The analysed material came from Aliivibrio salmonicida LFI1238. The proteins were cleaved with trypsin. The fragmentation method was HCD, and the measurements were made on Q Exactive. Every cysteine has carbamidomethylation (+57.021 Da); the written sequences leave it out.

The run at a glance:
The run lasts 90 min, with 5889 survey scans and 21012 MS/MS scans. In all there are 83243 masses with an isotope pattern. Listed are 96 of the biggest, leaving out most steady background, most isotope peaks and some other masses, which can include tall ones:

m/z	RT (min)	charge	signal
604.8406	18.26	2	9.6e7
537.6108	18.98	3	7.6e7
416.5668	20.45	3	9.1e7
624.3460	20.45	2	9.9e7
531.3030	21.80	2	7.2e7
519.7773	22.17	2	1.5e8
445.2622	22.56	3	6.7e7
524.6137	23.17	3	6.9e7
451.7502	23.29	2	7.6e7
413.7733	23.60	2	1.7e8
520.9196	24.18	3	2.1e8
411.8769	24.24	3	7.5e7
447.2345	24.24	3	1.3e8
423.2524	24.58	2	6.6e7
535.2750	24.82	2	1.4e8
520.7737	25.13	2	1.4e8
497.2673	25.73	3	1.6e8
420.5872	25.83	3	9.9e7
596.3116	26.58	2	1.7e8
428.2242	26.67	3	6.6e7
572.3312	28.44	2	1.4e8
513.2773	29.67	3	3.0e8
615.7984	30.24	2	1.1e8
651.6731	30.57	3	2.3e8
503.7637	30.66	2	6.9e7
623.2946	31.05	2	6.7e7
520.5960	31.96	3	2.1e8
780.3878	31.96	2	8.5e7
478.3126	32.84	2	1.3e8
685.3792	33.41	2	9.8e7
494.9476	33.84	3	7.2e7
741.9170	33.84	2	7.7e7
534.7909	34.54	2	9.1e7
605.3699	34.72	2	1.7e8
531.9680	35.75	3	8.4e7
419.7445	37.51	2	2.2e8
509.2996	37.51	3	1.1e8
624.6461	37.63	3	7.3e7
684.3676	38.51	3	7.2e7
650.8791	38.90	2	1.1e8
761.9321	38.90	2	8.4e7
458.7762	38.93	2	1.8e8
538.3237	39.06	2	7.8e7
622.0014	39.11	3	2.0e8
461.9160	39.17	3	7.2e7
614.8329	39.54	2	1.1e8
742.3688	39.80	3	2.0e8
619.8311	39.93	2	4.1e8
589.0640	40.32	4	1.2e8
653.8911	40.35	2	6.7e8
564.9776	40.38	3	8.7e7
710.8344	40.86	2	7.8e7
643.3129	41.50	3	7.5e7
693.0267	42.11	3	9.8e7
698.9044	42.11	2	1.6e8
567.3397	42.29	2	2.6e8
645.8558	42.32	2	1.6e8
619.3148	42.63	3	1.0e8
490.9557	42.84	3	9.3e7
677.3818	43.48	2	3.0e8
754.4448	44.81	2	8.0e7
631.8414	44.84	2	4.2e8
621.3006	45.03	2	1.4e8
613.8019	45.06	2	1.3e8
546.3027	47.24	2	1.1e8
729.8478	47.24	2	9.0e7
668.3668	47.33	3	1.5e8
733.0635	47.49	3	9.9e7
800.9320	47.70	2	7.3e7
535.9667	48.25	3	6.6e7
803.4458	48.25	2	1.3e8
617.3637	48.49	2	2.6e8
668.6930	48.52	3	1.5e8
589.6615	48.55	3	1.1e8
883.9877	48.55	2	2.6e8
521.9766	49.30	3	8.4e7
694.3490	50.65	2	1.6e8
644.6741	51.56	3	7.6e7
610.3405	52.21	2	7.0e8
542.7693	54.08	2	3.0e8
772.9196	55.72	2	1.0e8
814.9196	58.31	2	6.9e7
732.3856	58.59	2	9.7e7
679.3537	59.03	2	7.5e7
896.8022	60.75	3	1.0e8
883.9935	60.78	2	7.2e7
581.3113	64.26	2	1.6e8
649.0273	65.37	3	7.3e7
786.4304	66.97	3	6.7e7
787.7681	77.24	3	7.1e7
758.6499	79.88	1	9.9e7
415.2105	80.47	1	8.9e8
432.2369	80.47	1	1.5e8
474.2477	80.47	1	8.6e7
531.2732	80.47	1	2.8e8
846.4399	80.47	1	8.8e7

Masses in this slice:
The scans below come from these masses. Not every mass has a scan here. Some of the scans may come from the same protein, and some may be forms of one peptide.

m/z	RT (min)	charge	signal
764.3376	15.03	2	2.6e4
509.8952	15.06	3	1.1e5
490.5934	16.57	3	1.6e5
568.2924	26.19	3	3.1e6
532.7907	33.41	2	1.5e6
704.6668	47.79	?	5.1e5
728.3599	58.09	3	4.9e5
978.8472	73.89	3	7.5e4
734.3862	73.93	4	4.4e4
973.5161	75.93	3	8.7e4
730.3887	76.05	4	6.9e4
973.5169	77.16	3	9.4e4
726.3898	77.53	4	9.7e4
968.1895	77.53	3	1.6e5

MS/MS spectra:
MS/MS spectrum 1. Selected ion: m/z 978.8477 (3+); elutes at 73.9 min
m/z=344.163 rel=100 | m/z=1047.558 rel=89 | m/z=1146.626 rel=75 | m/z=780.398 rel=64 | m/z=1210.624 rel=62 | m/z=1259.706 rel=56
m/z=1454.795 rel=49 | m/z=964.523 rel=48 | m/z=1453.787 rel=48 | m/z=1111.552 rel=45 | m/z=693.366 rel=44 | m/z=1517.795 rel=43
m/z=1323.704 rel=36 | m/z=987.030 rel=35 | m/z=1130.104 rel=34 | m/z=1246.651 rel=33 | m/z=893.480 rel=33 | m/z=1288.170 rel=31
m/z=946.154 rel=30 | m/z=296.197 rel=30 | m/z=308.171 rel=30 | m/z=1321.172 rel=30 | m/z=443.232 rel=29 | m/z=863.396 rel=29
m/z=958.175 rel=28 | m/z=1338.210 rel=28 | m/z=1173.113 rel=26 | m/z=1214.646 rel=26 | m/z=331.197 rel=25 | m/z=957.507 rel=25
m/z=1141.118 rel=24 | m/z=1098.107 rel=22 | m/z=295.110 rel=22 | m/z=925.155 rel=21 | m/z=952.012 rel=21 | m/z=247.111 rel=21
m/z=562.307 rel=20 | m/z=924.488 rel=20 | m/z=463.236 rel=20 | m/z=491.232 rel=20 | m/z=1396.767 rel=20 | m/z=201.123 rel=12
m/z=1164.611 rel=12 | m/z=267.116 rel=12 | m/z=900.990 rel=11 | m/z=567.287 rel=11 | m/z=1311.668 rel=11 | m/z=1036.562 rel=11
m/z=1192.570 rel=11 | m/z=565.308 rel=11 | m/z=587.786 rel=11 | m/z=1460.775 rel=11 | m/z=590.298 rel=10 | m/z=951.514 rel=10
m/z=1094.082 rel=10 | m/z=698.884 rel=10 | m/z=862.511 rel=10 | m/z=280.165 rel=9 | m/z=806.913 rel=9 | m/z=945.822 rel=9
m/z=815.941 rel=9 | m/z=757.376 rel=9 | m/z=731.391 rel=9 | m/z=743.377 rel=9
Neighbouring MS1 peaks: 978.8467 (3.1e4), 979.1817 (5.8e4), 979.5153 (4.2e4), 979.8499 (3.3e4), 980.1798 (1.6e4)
Matched peaks: 565.308 = y4, 693.366 = y6 +GA, 780.398 = y7 +S, 893.480 = y8 +I, 964.523 = y9 +A, 1111.552 = y10 +M(+15.99), 1210.624 = y11 +V, 1323.704 = y12 +L, 1460.775 = y13 +H, 1517.795 = y14 +G, 815.941 = y15++ +I, 900.990 = y17++ +GL, 951.514 = y18++ +T, 987.030 = y19++ +A, 1036.562 = y20++ +V, 1094.082 = y21++ +D, 1173.113 = y23++ +SA, 1246.651 = y24++ +F, 945.822 = y27+++ +PVM(+15.99), 296.197 = b3 +VPV, 443.232 = b4 +M(+15.99), 590.298 = b5 +F, 863.396 = b8 +SAD, 1047.558 = y10-CH4SO, 1146.626 = y11-CH4SO, 1259.706 = y12-CH4SO, 1396.767 = y13-CH4SO, 1453.787 = y14-CH4SO, 1141.118 = y23-CH4SO++, 1164.611 = y23-NH3++, 1214.646 = y24-CH4SO++, 562.307 = a5, 957.507 = precursor-CH4SO+++, 308.171 = internal IGH, 344.163 = internal PVM(+15.99), 491.232 = internal PVM(+15.99)F, 946.154 = y27+++ M+1, 952.012 = y18++ M+1, 1454.795 = y14-CH4SO M+1
Proposed sequence: VPVM(+15.99)FSADVATGLIGHLVM(+15.99)AISGANLYR
Confidence in the match: very high
Runners-up: none
Protein: Protein PmbA (Protein TldE) (pmbA, B6EM96)

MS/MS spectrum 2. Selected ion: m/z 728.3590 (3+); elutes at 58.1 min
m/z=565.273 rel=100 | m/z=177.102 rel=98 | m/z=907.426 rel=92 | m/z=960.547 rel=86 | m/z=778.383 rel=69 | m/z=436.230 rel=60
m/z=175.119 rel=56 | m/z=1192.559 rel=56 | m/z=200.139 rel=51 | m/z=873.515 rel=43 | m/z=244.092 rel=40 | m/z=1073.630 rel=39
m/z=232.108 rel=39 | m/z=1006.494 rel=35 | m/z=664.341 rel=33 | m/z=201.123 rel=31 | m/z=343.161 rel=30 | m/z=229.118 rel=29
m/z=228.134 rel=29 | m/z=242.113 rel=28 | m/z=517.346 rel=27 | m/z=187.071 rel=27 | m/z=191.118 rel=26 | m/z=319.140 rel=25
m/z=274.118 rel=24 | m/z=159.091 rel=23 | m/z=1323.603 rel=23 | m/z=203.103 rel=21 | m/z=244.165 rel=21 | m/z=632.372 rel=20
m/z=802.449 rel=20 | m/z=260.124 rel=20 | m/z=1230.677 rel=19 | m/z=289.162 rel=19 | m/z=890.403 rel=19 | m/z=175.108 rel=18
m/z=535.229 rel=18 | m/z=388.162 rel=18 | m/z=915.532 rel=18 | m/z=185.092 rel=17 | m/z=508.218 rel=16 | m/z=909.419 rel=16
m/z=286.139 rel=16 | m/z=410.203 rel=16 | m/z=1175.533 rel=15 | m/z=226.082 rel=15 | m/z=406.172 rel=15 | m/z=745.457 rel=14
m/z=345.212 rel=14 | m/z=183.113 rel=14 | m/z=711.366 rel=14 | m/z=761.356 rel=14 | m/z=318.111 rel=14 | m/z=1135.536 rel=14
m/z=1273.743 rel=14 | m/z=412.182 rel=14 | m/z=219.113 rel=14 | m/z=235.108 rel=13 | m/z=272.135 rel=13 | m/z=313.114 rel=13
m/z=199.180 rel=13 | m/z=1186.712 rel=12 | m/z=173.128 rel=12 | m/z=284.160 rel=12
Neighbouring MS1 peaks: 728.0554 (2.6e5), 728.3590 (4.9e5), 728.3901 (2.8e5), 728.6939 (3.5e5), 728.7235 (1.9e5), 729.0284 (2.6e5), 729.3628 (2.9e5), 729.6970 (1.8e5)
Matched peaks: 175.119 = y1 +R, 289.162 = y2 +N, 436.230 = y3 +F, 565.273 = y4 +E, 664.341 = y5 +V, 778.383 = y6 +N, 907.426 = y7 +E, 1006.494 = y8 +V, 1135.536 = y9 +E, 1192.559 = y10 +G, 1323.603 = y11 +M, 203.103 = b2 +TT, 260.124 = b3 +G, 272.135 = y2-NH3, 761.356 = y6-NH3, 890.403 = y7-NH3, 1175.533 = y10-NH3, 185.092 = b2-H2O, 242.113 = b3-H2O, 175.108 = a2, 173.128 = internal IS-CO, 183.113 = internal IS-H2O, 187.071 = internal GE, 201.123 = internal IS, 226.082 = internal EN-H2O, 229.118 = internal EV, 244.092 = internal EN, 286.139 = internal GEV, 318.111 = internal MGE, 343.161 = internal VEN
Proposed sequence: TTGISVSTLMGEVENVEFNR
Confidence in the match: very high
Runners-up: none
Protein: Protein PmbA (Protein TldE) (pmbA, B6EM96)

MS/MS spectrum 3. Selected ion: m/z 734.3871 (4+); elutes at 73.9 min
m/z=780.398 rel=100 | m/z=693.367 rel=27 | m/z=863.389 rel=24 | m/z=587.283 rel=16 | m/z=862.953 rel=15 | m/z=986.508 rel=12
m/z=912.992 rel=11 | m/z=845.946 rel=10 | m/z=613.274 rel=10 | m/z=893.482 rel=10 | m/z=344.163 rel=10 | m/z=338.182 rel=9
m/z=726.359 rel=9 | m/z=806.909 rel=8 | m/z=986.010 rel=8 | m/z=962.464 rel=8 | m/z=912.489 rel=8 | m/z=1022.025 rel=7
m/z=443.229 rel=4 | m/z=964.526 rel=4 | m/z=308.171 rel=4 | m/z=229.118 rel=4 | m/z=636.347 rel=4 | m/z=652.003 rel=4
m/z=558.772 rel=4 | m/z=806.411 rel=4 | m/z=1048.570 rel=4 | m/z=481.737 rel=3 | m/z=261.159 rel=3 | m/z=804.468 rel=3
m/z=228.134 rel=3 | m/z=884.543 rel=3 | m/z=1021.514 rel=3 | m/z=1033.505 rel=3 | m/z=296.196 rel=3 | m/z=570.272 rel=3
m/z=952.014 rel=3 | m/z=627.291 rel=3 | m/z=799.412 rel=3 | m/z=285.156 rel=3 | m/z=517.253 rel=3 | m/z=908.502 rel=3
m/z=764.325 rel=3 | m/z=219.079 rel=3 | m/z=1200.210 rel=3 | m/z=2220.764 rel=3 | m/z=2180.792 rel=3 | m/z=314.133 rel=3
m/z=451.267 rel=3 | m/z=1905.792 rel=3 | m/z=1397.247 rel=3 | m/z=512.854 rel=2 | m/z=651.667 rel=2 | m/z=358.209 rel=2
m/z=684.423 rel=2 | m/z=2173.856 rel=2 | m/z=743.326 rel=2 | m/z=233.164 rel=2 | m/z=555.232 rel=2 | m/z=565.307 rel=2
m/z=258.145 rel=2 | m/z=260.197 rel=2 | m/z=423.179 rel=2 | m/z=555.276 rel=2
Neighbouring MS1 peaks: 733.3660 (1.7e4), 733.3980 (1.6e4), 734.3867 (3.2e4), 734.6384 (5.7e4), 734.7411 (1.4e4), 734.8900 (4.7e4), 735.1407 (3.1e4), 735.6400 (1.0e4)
The same neutral mass as scan 1, in a different charge state and at about the same time. Recurring here: that scan's b3, b4, b8, y4, y6, y7, y8 and y9.
Matched peaks: 338.182 = y2 +YR, 451.267 = y3 +L, 565.307 = y4 +N, 636.347 = y5 +A, 693.367 = y6 +G, 780.398 = y7 +S, 893.482 = y8 +I, 964.526 = y9 +A, 296.196 = b3 +VPV, 443.229 = b4 +M(+15.99), 863.389 = b8, 962.464 = b9 +V, 1033.505 = b10 +A, 806.411 = b16++, 862.953 = b17++ +L, 912.489 = b18++ +V, 986.010 = b19++ +M(+15.99), 1021.514 = b20++ +A, 219.079 = internal M(+15.99)A, 228.134 = internal NL, 258.145 = internal ISG, 308.171 = internal IGH, 344.163 = internal PVM(+15.99), 912.992 = b18++ M+1, 986.508 = b19++ M+1
Proposed sequence: VPVM(+15.99)FSADVATGLIGHLVM(+15.99)AISGANLYR
Confidence in the match: very high
Runners-up: none
Protein: Protein PmbA (Protein TldE) (pmbA, B6EM96)

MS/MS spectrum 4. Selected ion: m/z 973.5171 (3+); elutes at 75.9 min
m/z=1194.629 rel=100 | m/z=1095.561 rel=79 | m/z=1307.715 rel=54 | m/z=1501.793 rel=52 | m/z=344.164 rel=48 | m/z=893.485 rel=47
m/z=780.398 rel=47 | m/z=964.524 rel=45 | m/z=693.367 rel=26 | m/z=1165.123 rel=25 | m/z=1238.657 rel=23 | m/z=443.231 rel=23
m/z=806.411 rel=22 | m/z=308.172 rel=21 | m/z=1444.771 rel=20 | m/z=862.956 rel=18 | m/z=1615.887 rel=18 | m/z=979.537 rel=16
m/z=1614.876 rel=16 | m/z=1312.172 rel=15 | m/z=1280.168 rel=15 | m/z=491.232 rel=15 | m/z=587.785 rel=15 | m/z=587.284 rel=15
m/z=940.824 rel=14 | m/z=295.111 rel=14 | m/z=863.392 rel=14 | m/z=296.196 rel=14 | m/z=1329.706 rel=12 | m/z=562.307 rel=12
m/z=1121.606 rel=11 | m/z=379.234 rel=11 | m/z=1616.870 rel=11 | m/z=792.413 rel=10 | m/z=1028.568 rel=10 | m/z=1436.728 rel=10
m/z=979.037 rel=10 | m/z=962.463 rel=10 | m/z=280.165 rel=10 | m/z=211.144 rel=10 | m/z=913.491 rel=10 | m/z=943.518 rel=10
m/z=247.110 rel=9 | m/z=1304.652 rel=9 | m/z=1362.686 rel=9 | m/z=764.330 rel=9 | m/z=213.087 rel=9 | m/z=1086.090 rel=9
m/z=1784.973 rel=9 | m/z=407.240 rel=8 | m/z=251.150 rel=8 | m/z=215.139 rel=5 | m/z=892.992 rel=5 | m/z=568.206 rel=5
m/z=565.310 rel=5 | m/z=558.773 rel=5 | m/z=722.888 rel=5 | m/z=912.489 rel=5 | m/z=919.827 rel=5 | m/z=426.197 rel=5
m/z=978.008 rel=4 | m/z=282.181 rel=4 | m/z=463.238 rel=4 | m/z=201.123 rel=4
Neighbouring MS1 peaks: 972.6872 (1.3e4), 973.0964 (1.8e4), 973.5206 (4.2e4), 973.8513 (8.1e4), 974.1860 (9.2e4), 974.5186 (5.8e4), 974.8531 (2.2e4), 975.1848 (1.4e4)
Compared with scan 3, this peptide measures about 15.99 Da lighter. Shared peaks include that scan's b16++, b17++, b18++, y4, y6, y7, y8 and y9. Moved by the same mass, divided by the ion's charge: that scan's b19++ to 978.008.
Matched peaks: 565.310 = y4, 693.367 = y6 +GA, 780.398 = y7 +S, 893.485 = y8 +I, 964.524 = y9 +A, 1095.561 = y10 +M, 1194.629 = y11 +V, 1307.715 = y12 +L, 1444.771 = y13 +H, 722.888 = y13++, 1501.793 = y14 +G, 1614.876 = y15 +I, 1784.973 = y17 +GL, 892.992 = y17++, 943.518 = y18++ +T, 979.037 = y19++ +A, 1028.568 = y20++ +V, 1086.090 = y21++ +D, 1121.606 = y22++ +A, 1165.123 = y23++ +S, 1238.657 = y24++ +F, 1312.172 = y25++ +M(+15.99), 296.196 = b3 +VPV, 443.231 = b4 +M(+15.99), 863.392 = b8, 962.463 = b9 +V, 1304.652 = b13, 806.411 = b16++ +IGH, 862.956 = b17++ +L, 912.489 = b18++ +V, 978.008 = b19++ +M, 1280.168 = y25-CH4SO++, 379.234 = b4-CH4SO, 201.123 = internal IS, 247.110 = internal VM(+15.99), 251.150 = internal HL, 295.111 = internal M(+15.99)F, 308.172 = internal IGH, 344.164 = internal PVM(+15.99), 407.240 = internal GHLV, 491.232 = internal PVM(+15.99)F, 979.537 = y19++ M+1, 1615.887 = y15 M+1
Proposed sequence: VPVM(+15.99)FSADVATGLIGHLVMAISGANLYR
Confidence in the match: very high
Runners-up: none
Protein: Protein PmbA (Protein TldE) (pmbA, B6EM96)

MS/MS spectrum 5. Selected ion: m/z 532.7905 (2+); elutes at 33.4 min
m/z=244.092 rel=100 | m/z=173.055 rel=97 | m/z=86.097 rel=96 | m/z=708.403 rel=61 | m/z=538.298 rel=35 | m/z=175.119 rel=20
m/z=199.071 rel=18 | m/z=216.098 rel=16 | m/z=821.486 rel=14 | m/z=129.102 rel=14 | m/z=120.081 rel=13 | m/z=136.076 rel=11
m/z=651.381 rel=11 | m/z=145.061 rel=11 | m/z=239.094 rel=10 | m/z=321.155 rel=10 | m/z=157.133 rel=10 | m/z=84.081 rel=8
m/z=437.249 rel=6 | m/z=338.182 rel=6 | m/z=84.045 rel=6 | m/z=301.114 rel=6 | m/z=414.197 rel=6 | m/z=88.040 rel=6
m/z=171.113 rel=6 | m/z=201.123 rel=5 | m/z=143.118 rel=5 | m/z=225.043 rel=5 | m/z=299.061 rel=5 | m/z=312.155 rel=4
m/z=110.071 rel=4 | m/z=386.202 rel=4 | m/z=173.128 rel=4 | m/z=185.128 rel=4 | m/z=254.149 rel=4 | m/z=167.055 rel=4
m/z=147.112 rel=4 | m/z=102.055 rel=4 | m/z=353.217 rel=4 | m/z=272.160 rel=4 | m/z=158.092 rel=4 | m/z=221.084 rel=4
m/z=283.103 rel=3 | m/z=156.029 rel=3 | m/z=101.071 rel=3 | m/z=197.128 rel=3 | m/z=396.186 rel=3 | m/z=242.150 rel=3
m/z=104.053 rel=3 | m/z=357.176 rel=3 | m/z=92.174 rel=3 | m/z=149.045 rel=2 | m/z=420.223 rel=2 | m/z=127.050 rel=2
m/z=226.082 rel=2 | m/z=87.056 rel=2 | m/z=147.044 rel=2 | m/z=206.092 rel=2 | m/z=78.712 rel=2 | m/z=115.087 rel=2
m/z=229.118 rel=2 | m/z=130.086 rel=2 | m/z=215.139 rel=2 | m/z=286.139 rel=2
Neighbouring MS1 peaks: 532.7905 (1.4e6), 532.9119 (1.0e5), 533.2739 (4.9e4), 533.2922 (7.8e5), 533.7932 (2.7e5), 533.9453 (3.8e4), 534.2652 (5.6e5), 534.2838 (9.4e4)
Matched peaks: 175.119 = y1 +R, 338.182 = y2 +Y, 437.249 = y3 +V, 538.298 = y4 +T, 651.381 = y5 +I, 708.403 = y6 +G, 821.486 = y7 +L, 173.055 = b2 +DG, 244.092 = b3 +A, 357.176 = b4 +L, 414.197 = b5 +G, 158.092 = y1-NH3, 321.155 = y2-NH3, 420.223 = y3-NH3, 226.082 = b3-H2O, 396.186 = b5-H2O, 88.040 = a1, 145.061 = a2, 216.098 = a3, 386.202 = a5, 143.118 = internal LG-CO, 157.133 = internal AL-CO, 171.113 = internal LG, 173.128 = internal TV-CO, 185.128 = internal AL, 197.128 = internal IT-H2O, 201.123 = internal TV, 215.139 = internal IT, 242.150 = internal GAL, 254.149 = internal GIT-H2O, 272.160 = internal GIT, 86.097 = imm L/I, 136.076 = imm Y
Proposed sequence: DGALGITVYR
Confidence in the match: very high
Runners-up: none
Protein: Protein PmbA (Protein TldE) (pmbA, B6EM96)

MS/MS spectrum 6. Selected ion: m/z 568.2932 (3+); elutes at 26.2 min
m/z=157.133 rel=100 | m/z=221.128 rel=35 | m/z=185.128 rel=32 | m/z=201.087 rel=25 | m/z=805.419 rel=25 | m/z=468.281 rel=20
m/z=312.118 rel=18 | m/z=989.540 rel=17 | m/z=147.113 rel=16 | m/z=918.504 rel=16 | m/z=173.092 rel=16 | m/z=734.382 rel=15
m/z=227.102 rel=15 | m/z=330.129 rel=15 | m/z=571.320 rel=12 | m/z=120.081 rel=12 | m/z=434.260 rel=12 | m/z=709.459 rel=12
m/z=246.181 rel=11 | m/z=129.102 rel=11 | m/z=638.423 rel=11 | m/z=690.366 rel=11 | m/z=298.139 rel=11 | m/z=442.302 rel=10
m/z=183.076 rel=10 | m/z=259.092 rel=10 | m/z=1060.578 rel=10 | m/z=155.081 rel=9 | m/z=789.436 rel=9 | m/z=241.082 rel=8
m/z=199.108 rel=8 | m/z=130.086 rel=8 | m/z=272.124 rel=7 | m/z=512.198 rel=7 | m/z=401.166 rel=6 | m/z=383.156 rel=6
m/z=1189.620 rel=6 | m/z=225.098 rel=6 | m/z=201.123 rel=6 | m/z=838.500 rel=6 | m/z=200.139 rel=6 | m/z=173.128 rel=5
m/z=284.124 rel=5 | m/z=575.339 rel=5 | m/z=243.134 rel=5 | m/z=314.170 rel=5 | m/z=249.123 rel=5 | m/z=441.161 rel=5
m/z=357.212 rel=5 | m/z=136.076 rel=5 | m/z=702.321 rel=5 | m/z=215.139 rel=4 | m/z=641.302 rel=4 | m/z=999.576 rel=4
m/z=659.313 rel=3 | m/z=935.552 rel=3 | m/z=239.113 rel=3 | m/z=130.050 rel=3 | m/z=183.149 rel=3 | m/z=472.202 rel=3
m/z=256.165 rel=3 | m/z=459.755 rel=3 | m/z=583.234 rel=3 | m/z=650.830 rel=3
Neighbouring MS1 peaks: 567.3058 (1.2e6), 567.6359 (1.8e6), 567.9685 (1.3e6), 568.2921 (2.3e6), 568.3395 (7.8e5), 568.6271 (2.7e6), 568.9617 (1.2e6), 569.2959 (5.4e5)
Matched peaks: 147.113 = y1 +K, 434.260 = y4 +SSI, 571.320 = y5 +H, 734.382 = y6 +Y, 805.419 = y7 +A, 918.504 = y8 +L, 459.755 = y8++, 989.540 = y9 +A, 1060.578 = y10 +A, 1189.620 = y11 +E, 185.128 = b2 +AI, 314.170 = b3 +E, 129.102 = y1-H2O, 130.086 = y1-NH3, 650.830 = y12-H2O++, 157.133 = a2, 173.092 = internal EA-CO, 173.128 = internal SI-CO, 183.076 = internal EA-H2O, 201.087 = internal EA, 201.123 = internal SI, 215.139 = internal IE-CO, 225.098 = internal HS, 241.082 = internal EE-H2O, 243.134 = internal IE, 256.165 = internal AAL, 259.092 = internal EE, 272.124 = internal EAA, 312.118 = internal EAE-H2O, 330.129 = internal EAE, 401.166 = internal AEEA, 136.076 = imm Y
Proposed sequence: AIEAEEAALAYHSSIK
Confidence in the match: very high
Runners-up: none
Protein: Protein PmbA (Protein TldE) (pmbA, B6EM96)

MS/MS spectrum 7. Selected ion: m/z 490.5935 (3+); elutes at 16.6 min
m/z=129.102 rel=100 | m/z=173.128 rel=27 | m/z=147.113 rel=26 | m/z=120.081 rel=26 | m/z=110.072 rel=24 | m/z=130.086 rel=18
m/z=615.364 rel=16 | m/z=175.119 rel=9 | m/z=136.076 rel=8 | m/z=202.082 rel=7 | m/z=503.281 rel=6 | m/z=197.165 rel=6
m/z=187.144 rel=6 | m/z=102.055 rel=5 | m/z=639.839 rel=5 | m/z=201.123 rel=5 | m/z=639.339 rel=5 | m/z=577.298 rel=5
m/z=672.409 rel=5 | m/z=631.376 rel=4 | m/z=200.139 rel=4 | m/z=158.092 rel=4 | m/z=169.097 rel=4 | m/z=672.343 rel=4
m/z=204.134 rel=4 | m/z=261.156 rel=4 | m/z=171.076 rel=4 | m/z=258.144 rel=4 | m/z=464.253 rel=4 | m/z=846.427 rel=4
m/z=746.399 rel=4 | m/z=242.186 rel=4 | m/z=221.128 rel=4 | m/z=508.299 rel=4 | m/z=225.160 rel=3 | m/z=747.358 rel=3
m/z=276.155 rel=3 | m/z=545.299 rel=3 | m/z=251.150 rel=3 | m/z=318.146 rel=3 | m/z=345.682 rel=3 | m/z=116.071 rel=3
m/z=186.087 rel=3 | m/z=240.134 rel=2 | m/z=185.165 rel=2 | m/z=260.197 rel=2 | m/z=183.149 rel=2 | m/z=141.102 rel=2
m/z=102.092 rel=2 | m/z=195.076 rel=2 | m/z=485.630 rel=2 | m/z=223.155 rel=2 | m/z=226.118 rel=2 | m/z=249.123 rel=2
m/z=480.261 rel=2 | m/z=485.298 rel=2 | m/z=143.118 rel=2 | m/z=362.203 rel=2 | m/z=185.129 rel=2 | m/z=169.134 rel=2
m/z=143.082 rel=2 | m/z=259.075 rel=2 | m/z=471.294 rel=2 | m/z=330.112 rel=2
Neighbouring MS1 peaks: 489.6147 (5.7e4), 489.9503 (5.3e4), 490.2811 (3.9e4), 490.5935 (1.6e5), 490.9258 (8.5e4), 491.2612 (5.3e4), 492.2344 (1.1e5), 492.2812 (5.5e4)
Matched peaks: 147.113 = y1 +K, 276.155 = y2 +E, 503.281 = y4 +LN, 631.376 = y5 +K, 746.399 = y6 +D, 577.298 = y9++ +FM(+15.99)L, 464.253 = b4, 129.102 = y1-H2O, 130.086 = y1-NH3, 258.144 = y2-H2O, 545.299 = y9-CH4SO++, 102.055 = imm E, 120.081 = imm F
Proposed sequence: KSTFM(+15.99)LDKLNEK
Confidence in the match: very high
Runners-up: none
Protein: Protein PmbA (Protein TldE) (pmbA, B6EM96)

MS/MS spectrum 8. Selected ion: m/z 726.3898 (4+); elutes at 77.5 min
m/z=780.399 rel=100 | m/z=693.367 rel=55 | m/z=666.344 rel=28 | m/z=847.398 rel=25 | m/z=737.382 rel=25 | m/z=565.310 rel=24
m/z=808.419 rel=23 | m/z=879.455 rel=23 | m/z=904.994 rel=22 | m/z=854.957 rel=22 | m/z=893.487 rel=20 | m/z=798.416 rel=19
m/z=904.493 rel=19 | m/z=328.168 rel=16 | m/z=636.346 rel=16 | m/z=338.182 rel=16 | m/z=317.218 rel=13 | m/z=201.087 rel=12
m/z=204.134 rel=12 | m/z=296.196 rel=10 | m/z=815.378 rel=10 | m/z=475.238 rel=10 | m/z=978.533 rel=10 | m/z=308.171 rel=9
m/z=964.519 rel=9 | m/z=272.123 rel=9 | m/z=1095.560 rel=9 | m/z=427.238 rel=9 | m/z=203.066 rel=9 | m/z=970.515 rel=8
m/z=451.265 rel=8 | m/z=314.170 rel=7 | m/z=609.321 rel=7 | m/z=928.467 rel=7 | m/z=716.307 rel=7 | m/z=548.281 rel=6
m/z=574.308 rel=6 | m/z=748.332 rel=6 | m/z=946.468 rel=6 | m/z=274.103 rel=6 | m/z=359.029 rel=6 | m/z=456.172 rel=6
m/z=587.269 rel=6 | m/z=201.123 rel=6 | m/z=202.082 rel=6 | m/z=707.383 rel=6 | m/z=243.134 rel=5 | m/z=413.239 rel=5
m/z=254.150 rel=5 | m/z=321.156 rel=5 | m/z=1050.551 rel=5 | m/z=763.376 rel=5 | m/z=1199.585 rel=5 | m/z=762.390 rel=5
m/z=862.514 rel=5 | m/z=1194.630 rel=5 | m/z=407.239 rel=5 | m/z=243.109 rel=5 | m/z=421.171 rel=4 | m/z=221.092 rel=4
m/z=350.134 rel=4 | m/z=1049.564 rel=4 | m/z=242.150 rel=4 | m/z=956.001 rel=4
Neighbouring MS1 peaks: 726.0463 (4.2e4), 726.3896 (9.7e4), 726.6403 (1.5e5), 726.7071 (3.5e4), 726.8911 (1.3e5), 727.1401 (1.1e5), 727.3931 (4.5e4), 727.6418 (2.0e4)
Relative to scan 4, the neutral mass is about 16.00 Da lighter. Recurring here: that scan's b3, y4, y6, y7, y8, y9, y10 and y11. Moved by the same mass, divided by the ion's charge: that scan's b4 to 427.238, b8 to 847.398, b9 to 946.468, b16++ to 798.416, b17++ to 854.957.
Matched peaks: 338.182 = y2 +YR, 451.265 = y3 +L, 565.310 = y4 +N, 636.346 = y5 +A, 693.367 = y6 +G, 780.399 = y7 +S, 893.487 = y8 +I, 964.519 = y9 +A, 1095.560 = y10 +M, 548.281 = y10++, 1194.630 = y11 +V, 296.196 = b3 +VPV, 427.238 = b4 +M, 574.308 = b5 +F, 847.398 = b8 +SAD, 946.468 = b9 +V, 798.416 = b16++, 854.957 = b17++ +L, 904.493 = b18++ +V, 321.156 = y2-NH3, 762.390 = y7-H2O, 763.376 = y7-NH3, 970.515 = y19-NH3++, 928.467 = b9-H2O, 201.123 = internal IS, 243.109 = internal GAN, 274.103 = internal SAD, 308.171 = internal IGH, 328.168 = internal PVM, 407.239 = internal GHLV, 421.171 = internal FSAD, 475.238 = internal PVMF, 904.994 = b18++ M+1
Proposed sequence: VPVMFSADVATGLIGHLVMAISGANLYR
Confidence in the match: very high
Runners-up: none
Protein: Protein PmbA (Protein TldE) (pmbA, B6EM96)

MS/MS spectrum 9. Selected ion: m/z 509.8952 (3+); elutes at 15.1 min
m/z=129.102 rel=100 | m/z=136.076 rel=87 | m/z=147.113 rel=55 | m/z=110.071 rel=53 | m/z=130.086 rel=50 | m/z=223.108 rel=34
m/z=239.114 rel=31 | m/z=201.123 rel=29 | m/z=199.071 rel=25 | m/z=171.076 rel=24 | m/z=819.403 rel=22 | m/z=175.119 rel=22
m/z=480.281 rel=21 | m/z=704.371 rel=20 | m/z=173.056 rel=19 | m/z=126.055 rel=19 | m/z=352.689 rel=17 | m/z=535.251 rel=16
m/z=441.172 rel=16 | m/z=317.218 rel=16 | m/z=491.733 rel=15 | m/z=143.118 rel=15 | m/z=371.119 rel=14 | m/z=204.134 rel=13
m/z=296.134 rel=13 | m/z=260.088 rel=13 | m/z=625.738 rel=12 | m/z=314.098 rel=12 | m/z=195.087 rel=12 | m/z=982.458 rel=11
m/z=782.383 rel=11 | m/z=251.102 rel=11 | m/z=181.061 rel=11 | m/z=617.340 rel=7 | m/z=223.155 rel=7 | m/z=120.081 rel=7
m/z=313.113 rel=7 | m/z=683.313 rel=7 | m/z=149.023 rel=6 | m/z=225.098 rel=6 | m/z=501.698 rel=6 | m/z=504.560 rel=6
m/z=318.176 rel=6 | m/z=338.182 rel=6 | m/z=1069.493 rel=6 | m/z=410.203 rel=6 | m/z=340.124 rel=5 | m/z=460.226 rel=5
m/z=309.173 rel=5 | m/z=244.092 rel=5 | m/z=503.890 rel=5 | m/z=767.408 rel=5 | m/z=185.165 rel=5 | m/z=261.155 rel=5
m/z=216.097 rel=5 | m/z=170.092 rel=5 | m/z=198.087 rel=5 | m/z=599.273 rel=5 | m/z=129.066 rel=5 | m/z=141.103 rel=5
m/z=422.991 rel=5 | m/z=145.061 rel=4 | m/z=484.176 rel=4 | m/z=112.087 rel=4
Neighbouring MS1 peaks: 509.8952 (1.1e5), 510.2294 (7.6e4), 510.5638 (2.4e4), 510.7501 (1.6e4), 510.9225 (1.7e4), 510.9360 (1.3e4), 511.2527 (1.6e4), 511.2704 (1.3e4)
Matched peaks: 147.113 = y1 +K, 317.218 = y3 +GI, 480.281 = y4 +Y, 617.340 = y5 +H, 309.173 = y5++, 704.371 = y6 +S, 352.689 = y6++, 819.403 = y7 +D, 410.203 = y7++, 982.458 = y8 +Y, 491.733 = y8++, 1069.493 = y9 +S, 535.251 = y9++, 216.097 = b2 +QS, 129.102 = y1-H2O, 130.086 = y1-NH3, 198.087 = b2-H2O, 199.071 = b2-NH3, 313.113 = b3-H2O, 314.098 = b3-NH3, 371.119 = b4-NH3, 441.172 = b5-H2O, 625.738 = b12-H2O++, 503.890 = precursor-H2O+++, 129.066 = internal GA, 145.061 = internal DG-CO, 173.056 = internal DG, 223.108 = internal SY-CO, 225.098 = internal SH, 244.092 = internal DGA, 251.102 = internal SY, 260.088 = internal SDG, 340.124 = internal DSH, 110.071 = imm H, 136.076 = imm Y
Proposed sequence: QSDGASYDSHYGIK
Confidence in the match: very high
Runners-up: none
Protein: Protein PmbA (Protein TldE) (pmbA, B6EM96)

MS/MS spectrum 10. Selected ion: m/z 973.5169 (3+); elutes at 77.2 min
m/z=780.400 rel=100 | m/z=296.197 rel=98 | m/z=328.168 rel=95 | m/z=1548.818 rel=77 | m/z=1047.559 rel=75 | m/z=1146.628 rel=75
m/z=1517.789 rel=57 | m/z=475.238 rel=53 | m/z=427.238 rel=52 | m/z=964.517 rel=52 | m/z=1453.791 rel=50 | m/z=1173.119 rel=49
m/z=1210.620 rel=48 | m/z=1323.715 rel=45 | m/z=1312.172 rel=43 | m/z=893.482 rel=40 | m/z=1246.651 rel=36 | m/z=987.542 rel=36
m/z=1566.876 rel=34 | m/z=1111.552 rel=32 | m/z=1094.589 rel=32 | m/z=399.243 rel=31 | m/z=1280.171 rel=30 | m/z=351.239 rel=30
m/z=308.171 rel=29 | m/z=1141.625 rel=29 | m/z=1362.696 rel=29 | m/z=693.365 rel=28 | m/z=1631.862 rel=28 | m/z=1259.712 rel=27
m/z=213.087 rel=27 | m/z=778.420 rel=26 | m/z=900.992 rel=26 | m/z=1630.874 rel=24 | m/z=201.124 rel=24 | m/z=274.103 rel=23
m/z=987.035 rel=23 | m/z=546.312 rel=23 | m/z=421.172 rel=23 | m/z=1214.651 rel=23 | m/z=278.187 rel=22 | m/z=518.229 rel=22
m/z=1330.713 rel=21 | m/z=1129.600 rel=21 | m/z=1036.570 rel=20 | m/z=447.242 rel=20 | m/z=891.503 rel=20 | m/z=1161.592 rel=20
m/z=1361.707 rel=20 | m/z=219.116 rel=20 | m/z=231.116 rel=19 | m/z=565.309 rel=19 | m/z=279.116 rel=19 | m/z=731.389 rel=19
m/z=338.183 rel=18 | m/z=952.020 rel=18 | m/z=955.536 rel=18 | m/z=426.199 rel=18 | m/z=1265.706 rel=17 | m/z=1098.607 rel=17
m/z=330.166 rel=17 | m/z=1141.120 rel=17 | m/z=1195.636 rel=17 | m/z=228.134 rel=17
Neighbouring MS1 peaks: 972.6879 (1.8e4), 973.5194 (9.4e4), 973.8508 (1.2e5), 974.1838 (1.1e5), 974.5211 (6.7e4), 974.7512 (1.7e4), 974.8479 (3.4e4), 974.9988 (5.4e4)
The same precursor as scan 4. A modification may sit on another residue here, which would move the fragments between the two sites. The peaks in common include scan 4's b3, y4, y6, y7, y8, y9 and y25++.
Matched peaks: 338.183 = y2 +YR, 565.309 = y4 +NL, 693.365 = y6 +GA, 780.400 = y7 +S, 893.482 = y8 +I, 447.242 = y8++, 964.517 = y9 +A, 1111.552 = y10 +M(+15.99), 1210.620 = y11 +V, 1323.715 = y12 +L, 1517.789 = y14 +GH, 1630.874 = y15 +I, 900.992 = y17++ +GL, 987.035 = y19++ +AT, 1036.570 = y20++ +V, 1129.600 = y22++ +AD, 1173.119 = y23++ +S, 1246.651 = y24++ +F, 1312.172 = y25++ +M, 1361.707 = y26++ +V, 296.197 = b3 +VPV, 427.238 = b4 +M, 1047.559 = y10-CH4SO, 1146.628 = y11-CH4SO, 1259.712 = y12-CH4SO, 1453.791 = y14-CH4SO, 1566.876 = y15-CH4SO, 1141.120 = y23-CH4SO++, 1214.651 = y24-CH4SO++, 1280.171 = y25-CH4SO++, 278.187 = b3-H2O, 399.243 = a4, 201.124 = internal IS, 228.134 = internal NL, 231.116 = internal VM, 274.103 = internal SAD, 279.116 = internal MF, 308.171 = internal IGH, 328.168 = internal PVM, 421.172 = internal FSAD, 475.238 = internal PVMF, 987.542 = y19++ M+1, 1141.625 = y23-CH4SO++ M+1
Proposed sequence: VPVMFSADVATGLIGHLVM(+15.99)AISGANLYR
Confidence in the match: very high
Runners-up: none
Protein: Protein PmbA (Protein TldE) (pmbA, B6EM96)

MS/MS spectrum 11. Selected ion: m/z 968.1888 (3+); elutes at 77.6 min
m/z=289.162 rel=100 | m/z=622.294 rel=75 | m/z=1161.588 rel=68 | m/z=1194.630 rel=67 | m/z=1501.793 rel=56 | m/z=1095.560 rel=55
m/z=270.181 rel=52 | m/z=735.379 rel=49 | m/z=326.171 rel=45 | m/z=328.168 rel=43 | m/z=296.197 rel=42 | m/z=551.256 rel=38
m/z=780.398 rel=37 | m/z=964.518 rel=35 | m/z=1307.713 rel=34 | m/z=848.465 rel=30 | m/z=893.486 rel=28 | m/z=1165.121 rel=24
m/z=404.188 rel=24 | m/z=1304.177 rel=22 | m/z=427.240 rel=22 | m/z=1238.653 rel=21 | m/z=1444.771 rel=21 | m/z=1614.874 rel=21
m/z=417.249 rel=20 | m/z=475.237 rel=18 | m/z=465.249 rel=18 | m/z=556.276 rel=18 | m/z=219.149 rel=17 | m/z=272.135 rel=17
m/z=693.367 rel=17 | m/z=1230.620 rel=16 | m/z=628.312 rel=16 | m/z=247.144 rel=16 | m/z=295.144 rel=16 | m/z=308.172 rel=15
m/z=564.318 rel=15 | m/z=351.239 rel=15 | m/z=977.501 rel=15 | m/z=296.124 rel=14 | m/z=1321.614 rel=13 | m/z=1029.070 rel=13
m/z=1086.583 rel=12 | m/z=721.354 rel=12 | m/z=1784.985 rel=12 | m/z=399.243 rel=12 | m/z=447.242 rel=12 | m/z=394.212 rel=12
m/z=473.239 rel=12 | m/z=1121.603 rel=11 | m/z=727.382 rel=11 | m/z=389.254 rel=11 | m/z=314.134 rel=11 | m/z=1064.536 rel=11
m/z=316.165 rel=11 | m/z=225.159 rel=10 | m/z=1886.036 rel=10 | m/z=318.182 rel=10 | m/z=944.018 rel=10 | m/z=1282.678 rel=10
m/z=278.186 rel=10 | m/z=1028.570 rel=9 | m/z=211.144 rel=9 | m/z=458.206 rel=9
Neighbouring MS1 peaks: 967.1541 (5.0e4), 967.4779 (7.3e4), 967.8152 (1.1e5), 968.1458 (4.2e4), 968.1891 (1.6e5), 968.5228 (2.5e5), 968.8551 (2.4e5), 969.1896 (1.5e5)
Same neutral mass as scan 8, at another charge and at about the same time. Shared peaks include scan 8's b3, b4, y6, y7, y8, y9, y10 and y11.
Matched peaks: 693.367 = y6, 780.398 = y7 +S, 893.486 = y8 +I, 447.242 = y8++, 964.518 = y9 +A, 1095.560 = y10 +M, 1194.630 = y11 +V, 1307.713 = y12 +L, 1444.771 = y13 +H, 1501.793 = y14 +G, 1614.874 = y15 +I, 1784.985 = y17 +GL, 1886.036 = y18 +T, 1028.570 = y20++ +VA, 1121.603 = y22++ +AD, 1165.121 = y23++ +S, 1238.653 = y24++ +F, 1304.177 = y25++ +M, 296.197 = b3 +VPV, 427.240 = b4 +M, 278.186 = b3-H2O, 399.243 = a4, 308.172 = internal IGH, 328.168 = internal PVM, 475.237 = internal PVMF, 1029.070 = y20++ M+1
Proposed sequence: VPVMFSADVATGLIGHLVMAISGANLYR
Confidence in the match: high
Runners-up: none
Protein: Protein PmbA (Protein TldE) (pmbA, B6EM96)

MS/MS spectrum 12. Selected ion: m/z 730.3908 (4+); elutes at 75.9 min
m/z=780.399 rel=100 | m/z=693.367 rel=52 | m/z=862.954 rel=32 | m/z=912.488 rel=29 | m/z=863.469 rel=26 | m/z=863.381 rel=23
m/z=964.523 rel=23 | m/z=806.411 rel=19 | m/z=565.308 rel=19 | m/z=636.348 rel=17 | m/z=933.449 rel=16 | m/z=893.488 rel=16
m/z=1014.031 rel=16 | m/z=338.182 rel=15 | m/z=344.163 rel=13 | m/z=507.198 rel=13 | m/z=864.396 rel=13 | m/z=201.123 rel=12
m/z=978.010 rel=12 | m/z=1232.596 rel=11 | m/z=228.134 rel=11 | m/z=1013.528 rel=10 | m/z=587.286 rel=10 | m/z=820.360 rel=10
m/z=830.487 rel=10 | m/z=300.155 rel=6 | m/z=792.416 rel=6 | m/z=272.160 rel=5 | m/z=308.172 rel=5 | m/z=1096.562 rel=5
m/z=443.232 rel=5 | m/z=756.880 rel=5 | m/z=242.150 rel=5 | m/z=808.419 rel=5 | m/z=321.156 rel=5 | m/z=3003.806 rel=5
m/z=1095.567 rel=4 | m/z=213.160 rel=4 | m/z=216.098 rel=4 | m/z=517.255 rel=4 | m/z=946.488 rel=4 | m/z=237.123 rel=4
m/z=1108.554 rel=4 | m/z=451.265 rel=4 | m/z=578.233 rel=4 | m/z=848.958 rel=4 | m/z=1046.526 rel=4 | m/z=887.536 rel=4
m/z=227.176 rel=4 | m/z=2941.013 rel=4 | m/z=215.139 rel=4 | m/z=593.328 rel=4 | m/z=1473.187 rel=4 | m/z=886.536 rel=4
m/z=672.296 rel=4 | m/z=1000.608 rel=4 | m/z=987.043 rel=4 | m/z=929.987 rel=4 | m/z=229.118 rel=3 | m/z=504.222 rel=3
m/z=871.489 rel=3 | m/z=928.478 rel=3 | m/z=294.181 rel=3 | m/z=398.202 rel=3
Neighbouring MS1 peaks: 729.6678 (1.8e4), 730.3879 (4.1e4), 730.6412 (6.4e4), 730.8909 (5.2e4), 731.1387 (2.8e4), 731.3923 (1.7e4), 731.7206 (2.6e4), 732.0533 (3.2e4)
Same neutral mass as scan 4, in a different charge state and at about the same time. The peaks in common include that scan's b18++, b19++, y4, y6, y7, y8, y9 and y10.
Matched peaks: 338.182 = y2 +YR, 451.265 = y3 +L, 565.308 = y4 +N, 636.348 = y5 +A, 693.367 = y6 +G, 780.399 = y7 +S, 893.488 = y8 +I, 964.523 = y9 +A, 1095.567 = y10 +M, 443.232 = b4, 806.411 = b16++, 862.954 = b17++ +L, 912.488 = b18++ +V, 978.010 = b19++ +M, 1013.528 = b20++ +A, 321.156 = y2-NH3, 201.123 = internal IS, 213.160 = internal LV, 216.098 = internal SGA, 227.176 = internal LI, 228.134 = internal NL, 272.160 = internal VAT, 308.172 = internal IGH, 344.163 = internal PVM(+15.99), 1014.031 = b20++ M+1, 1096.562 = y10 M+1
Proposed sequence: VPVM(+15.99)FSADVATGLIGHLVMAISGANLYR
Confidence in the match: high
Runners-up: none
Protein: Protein PmbA (Protein TldE) (pmbA, B6EM96)

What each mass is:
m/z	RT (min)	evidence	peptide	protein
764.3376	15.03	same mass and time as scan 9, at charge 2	QSDGASYDSHYGIK	pmbA
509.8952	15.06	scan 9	QSDGASYDSHYGIK	pmbA
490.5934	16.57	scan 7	KSTFM(+15.99)LDKLNEK	pmbA
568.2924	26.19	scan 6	AIEAEEAALAYHSSIK	pmbA
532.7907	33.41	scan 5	DGALGITVYR	pmbA
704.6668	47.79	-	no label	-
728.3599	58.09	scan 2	TTGISVSTLMGEVENVEFNR	pmbA
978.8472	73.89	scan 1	VPVM(+15.99)FSADVATGLIGHLVM(+15.99)AISGANLYR	pmbA
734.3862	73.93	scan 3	VPVM(+15.99)FSADVATGLIGHLVM(+15.99)AISGANLYR	pmbA
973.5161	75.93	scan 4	VPVM(+15.99)FSADVATGLIGHLVMAISGANLYR	pmbA
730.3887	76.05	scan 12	VPVM(+15.99)FSADVATGLIGHLVMAISGANLYR	pmbA
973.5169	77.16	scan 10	VPVMFSADVATGLIGHLVM(+15.99)AISGANLYR	pmbA
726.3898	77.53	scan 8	VPVMFSADVATGLIGHLVMAISGANLYR	pmbA
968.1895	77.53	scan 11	VPVMFSADVATGLIGHLVMAISGANLYR	pmbA

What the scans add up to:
- Scans 1, 2, 3, 4, 5, 6, 7, 8, 9, 10, 11 and 12: 6 peptides of Protein PmbA (Protein TldE) (pmbA, B6EM96). These scans cover residues 39-68, 137-166 and 241-280 of its 447 residues.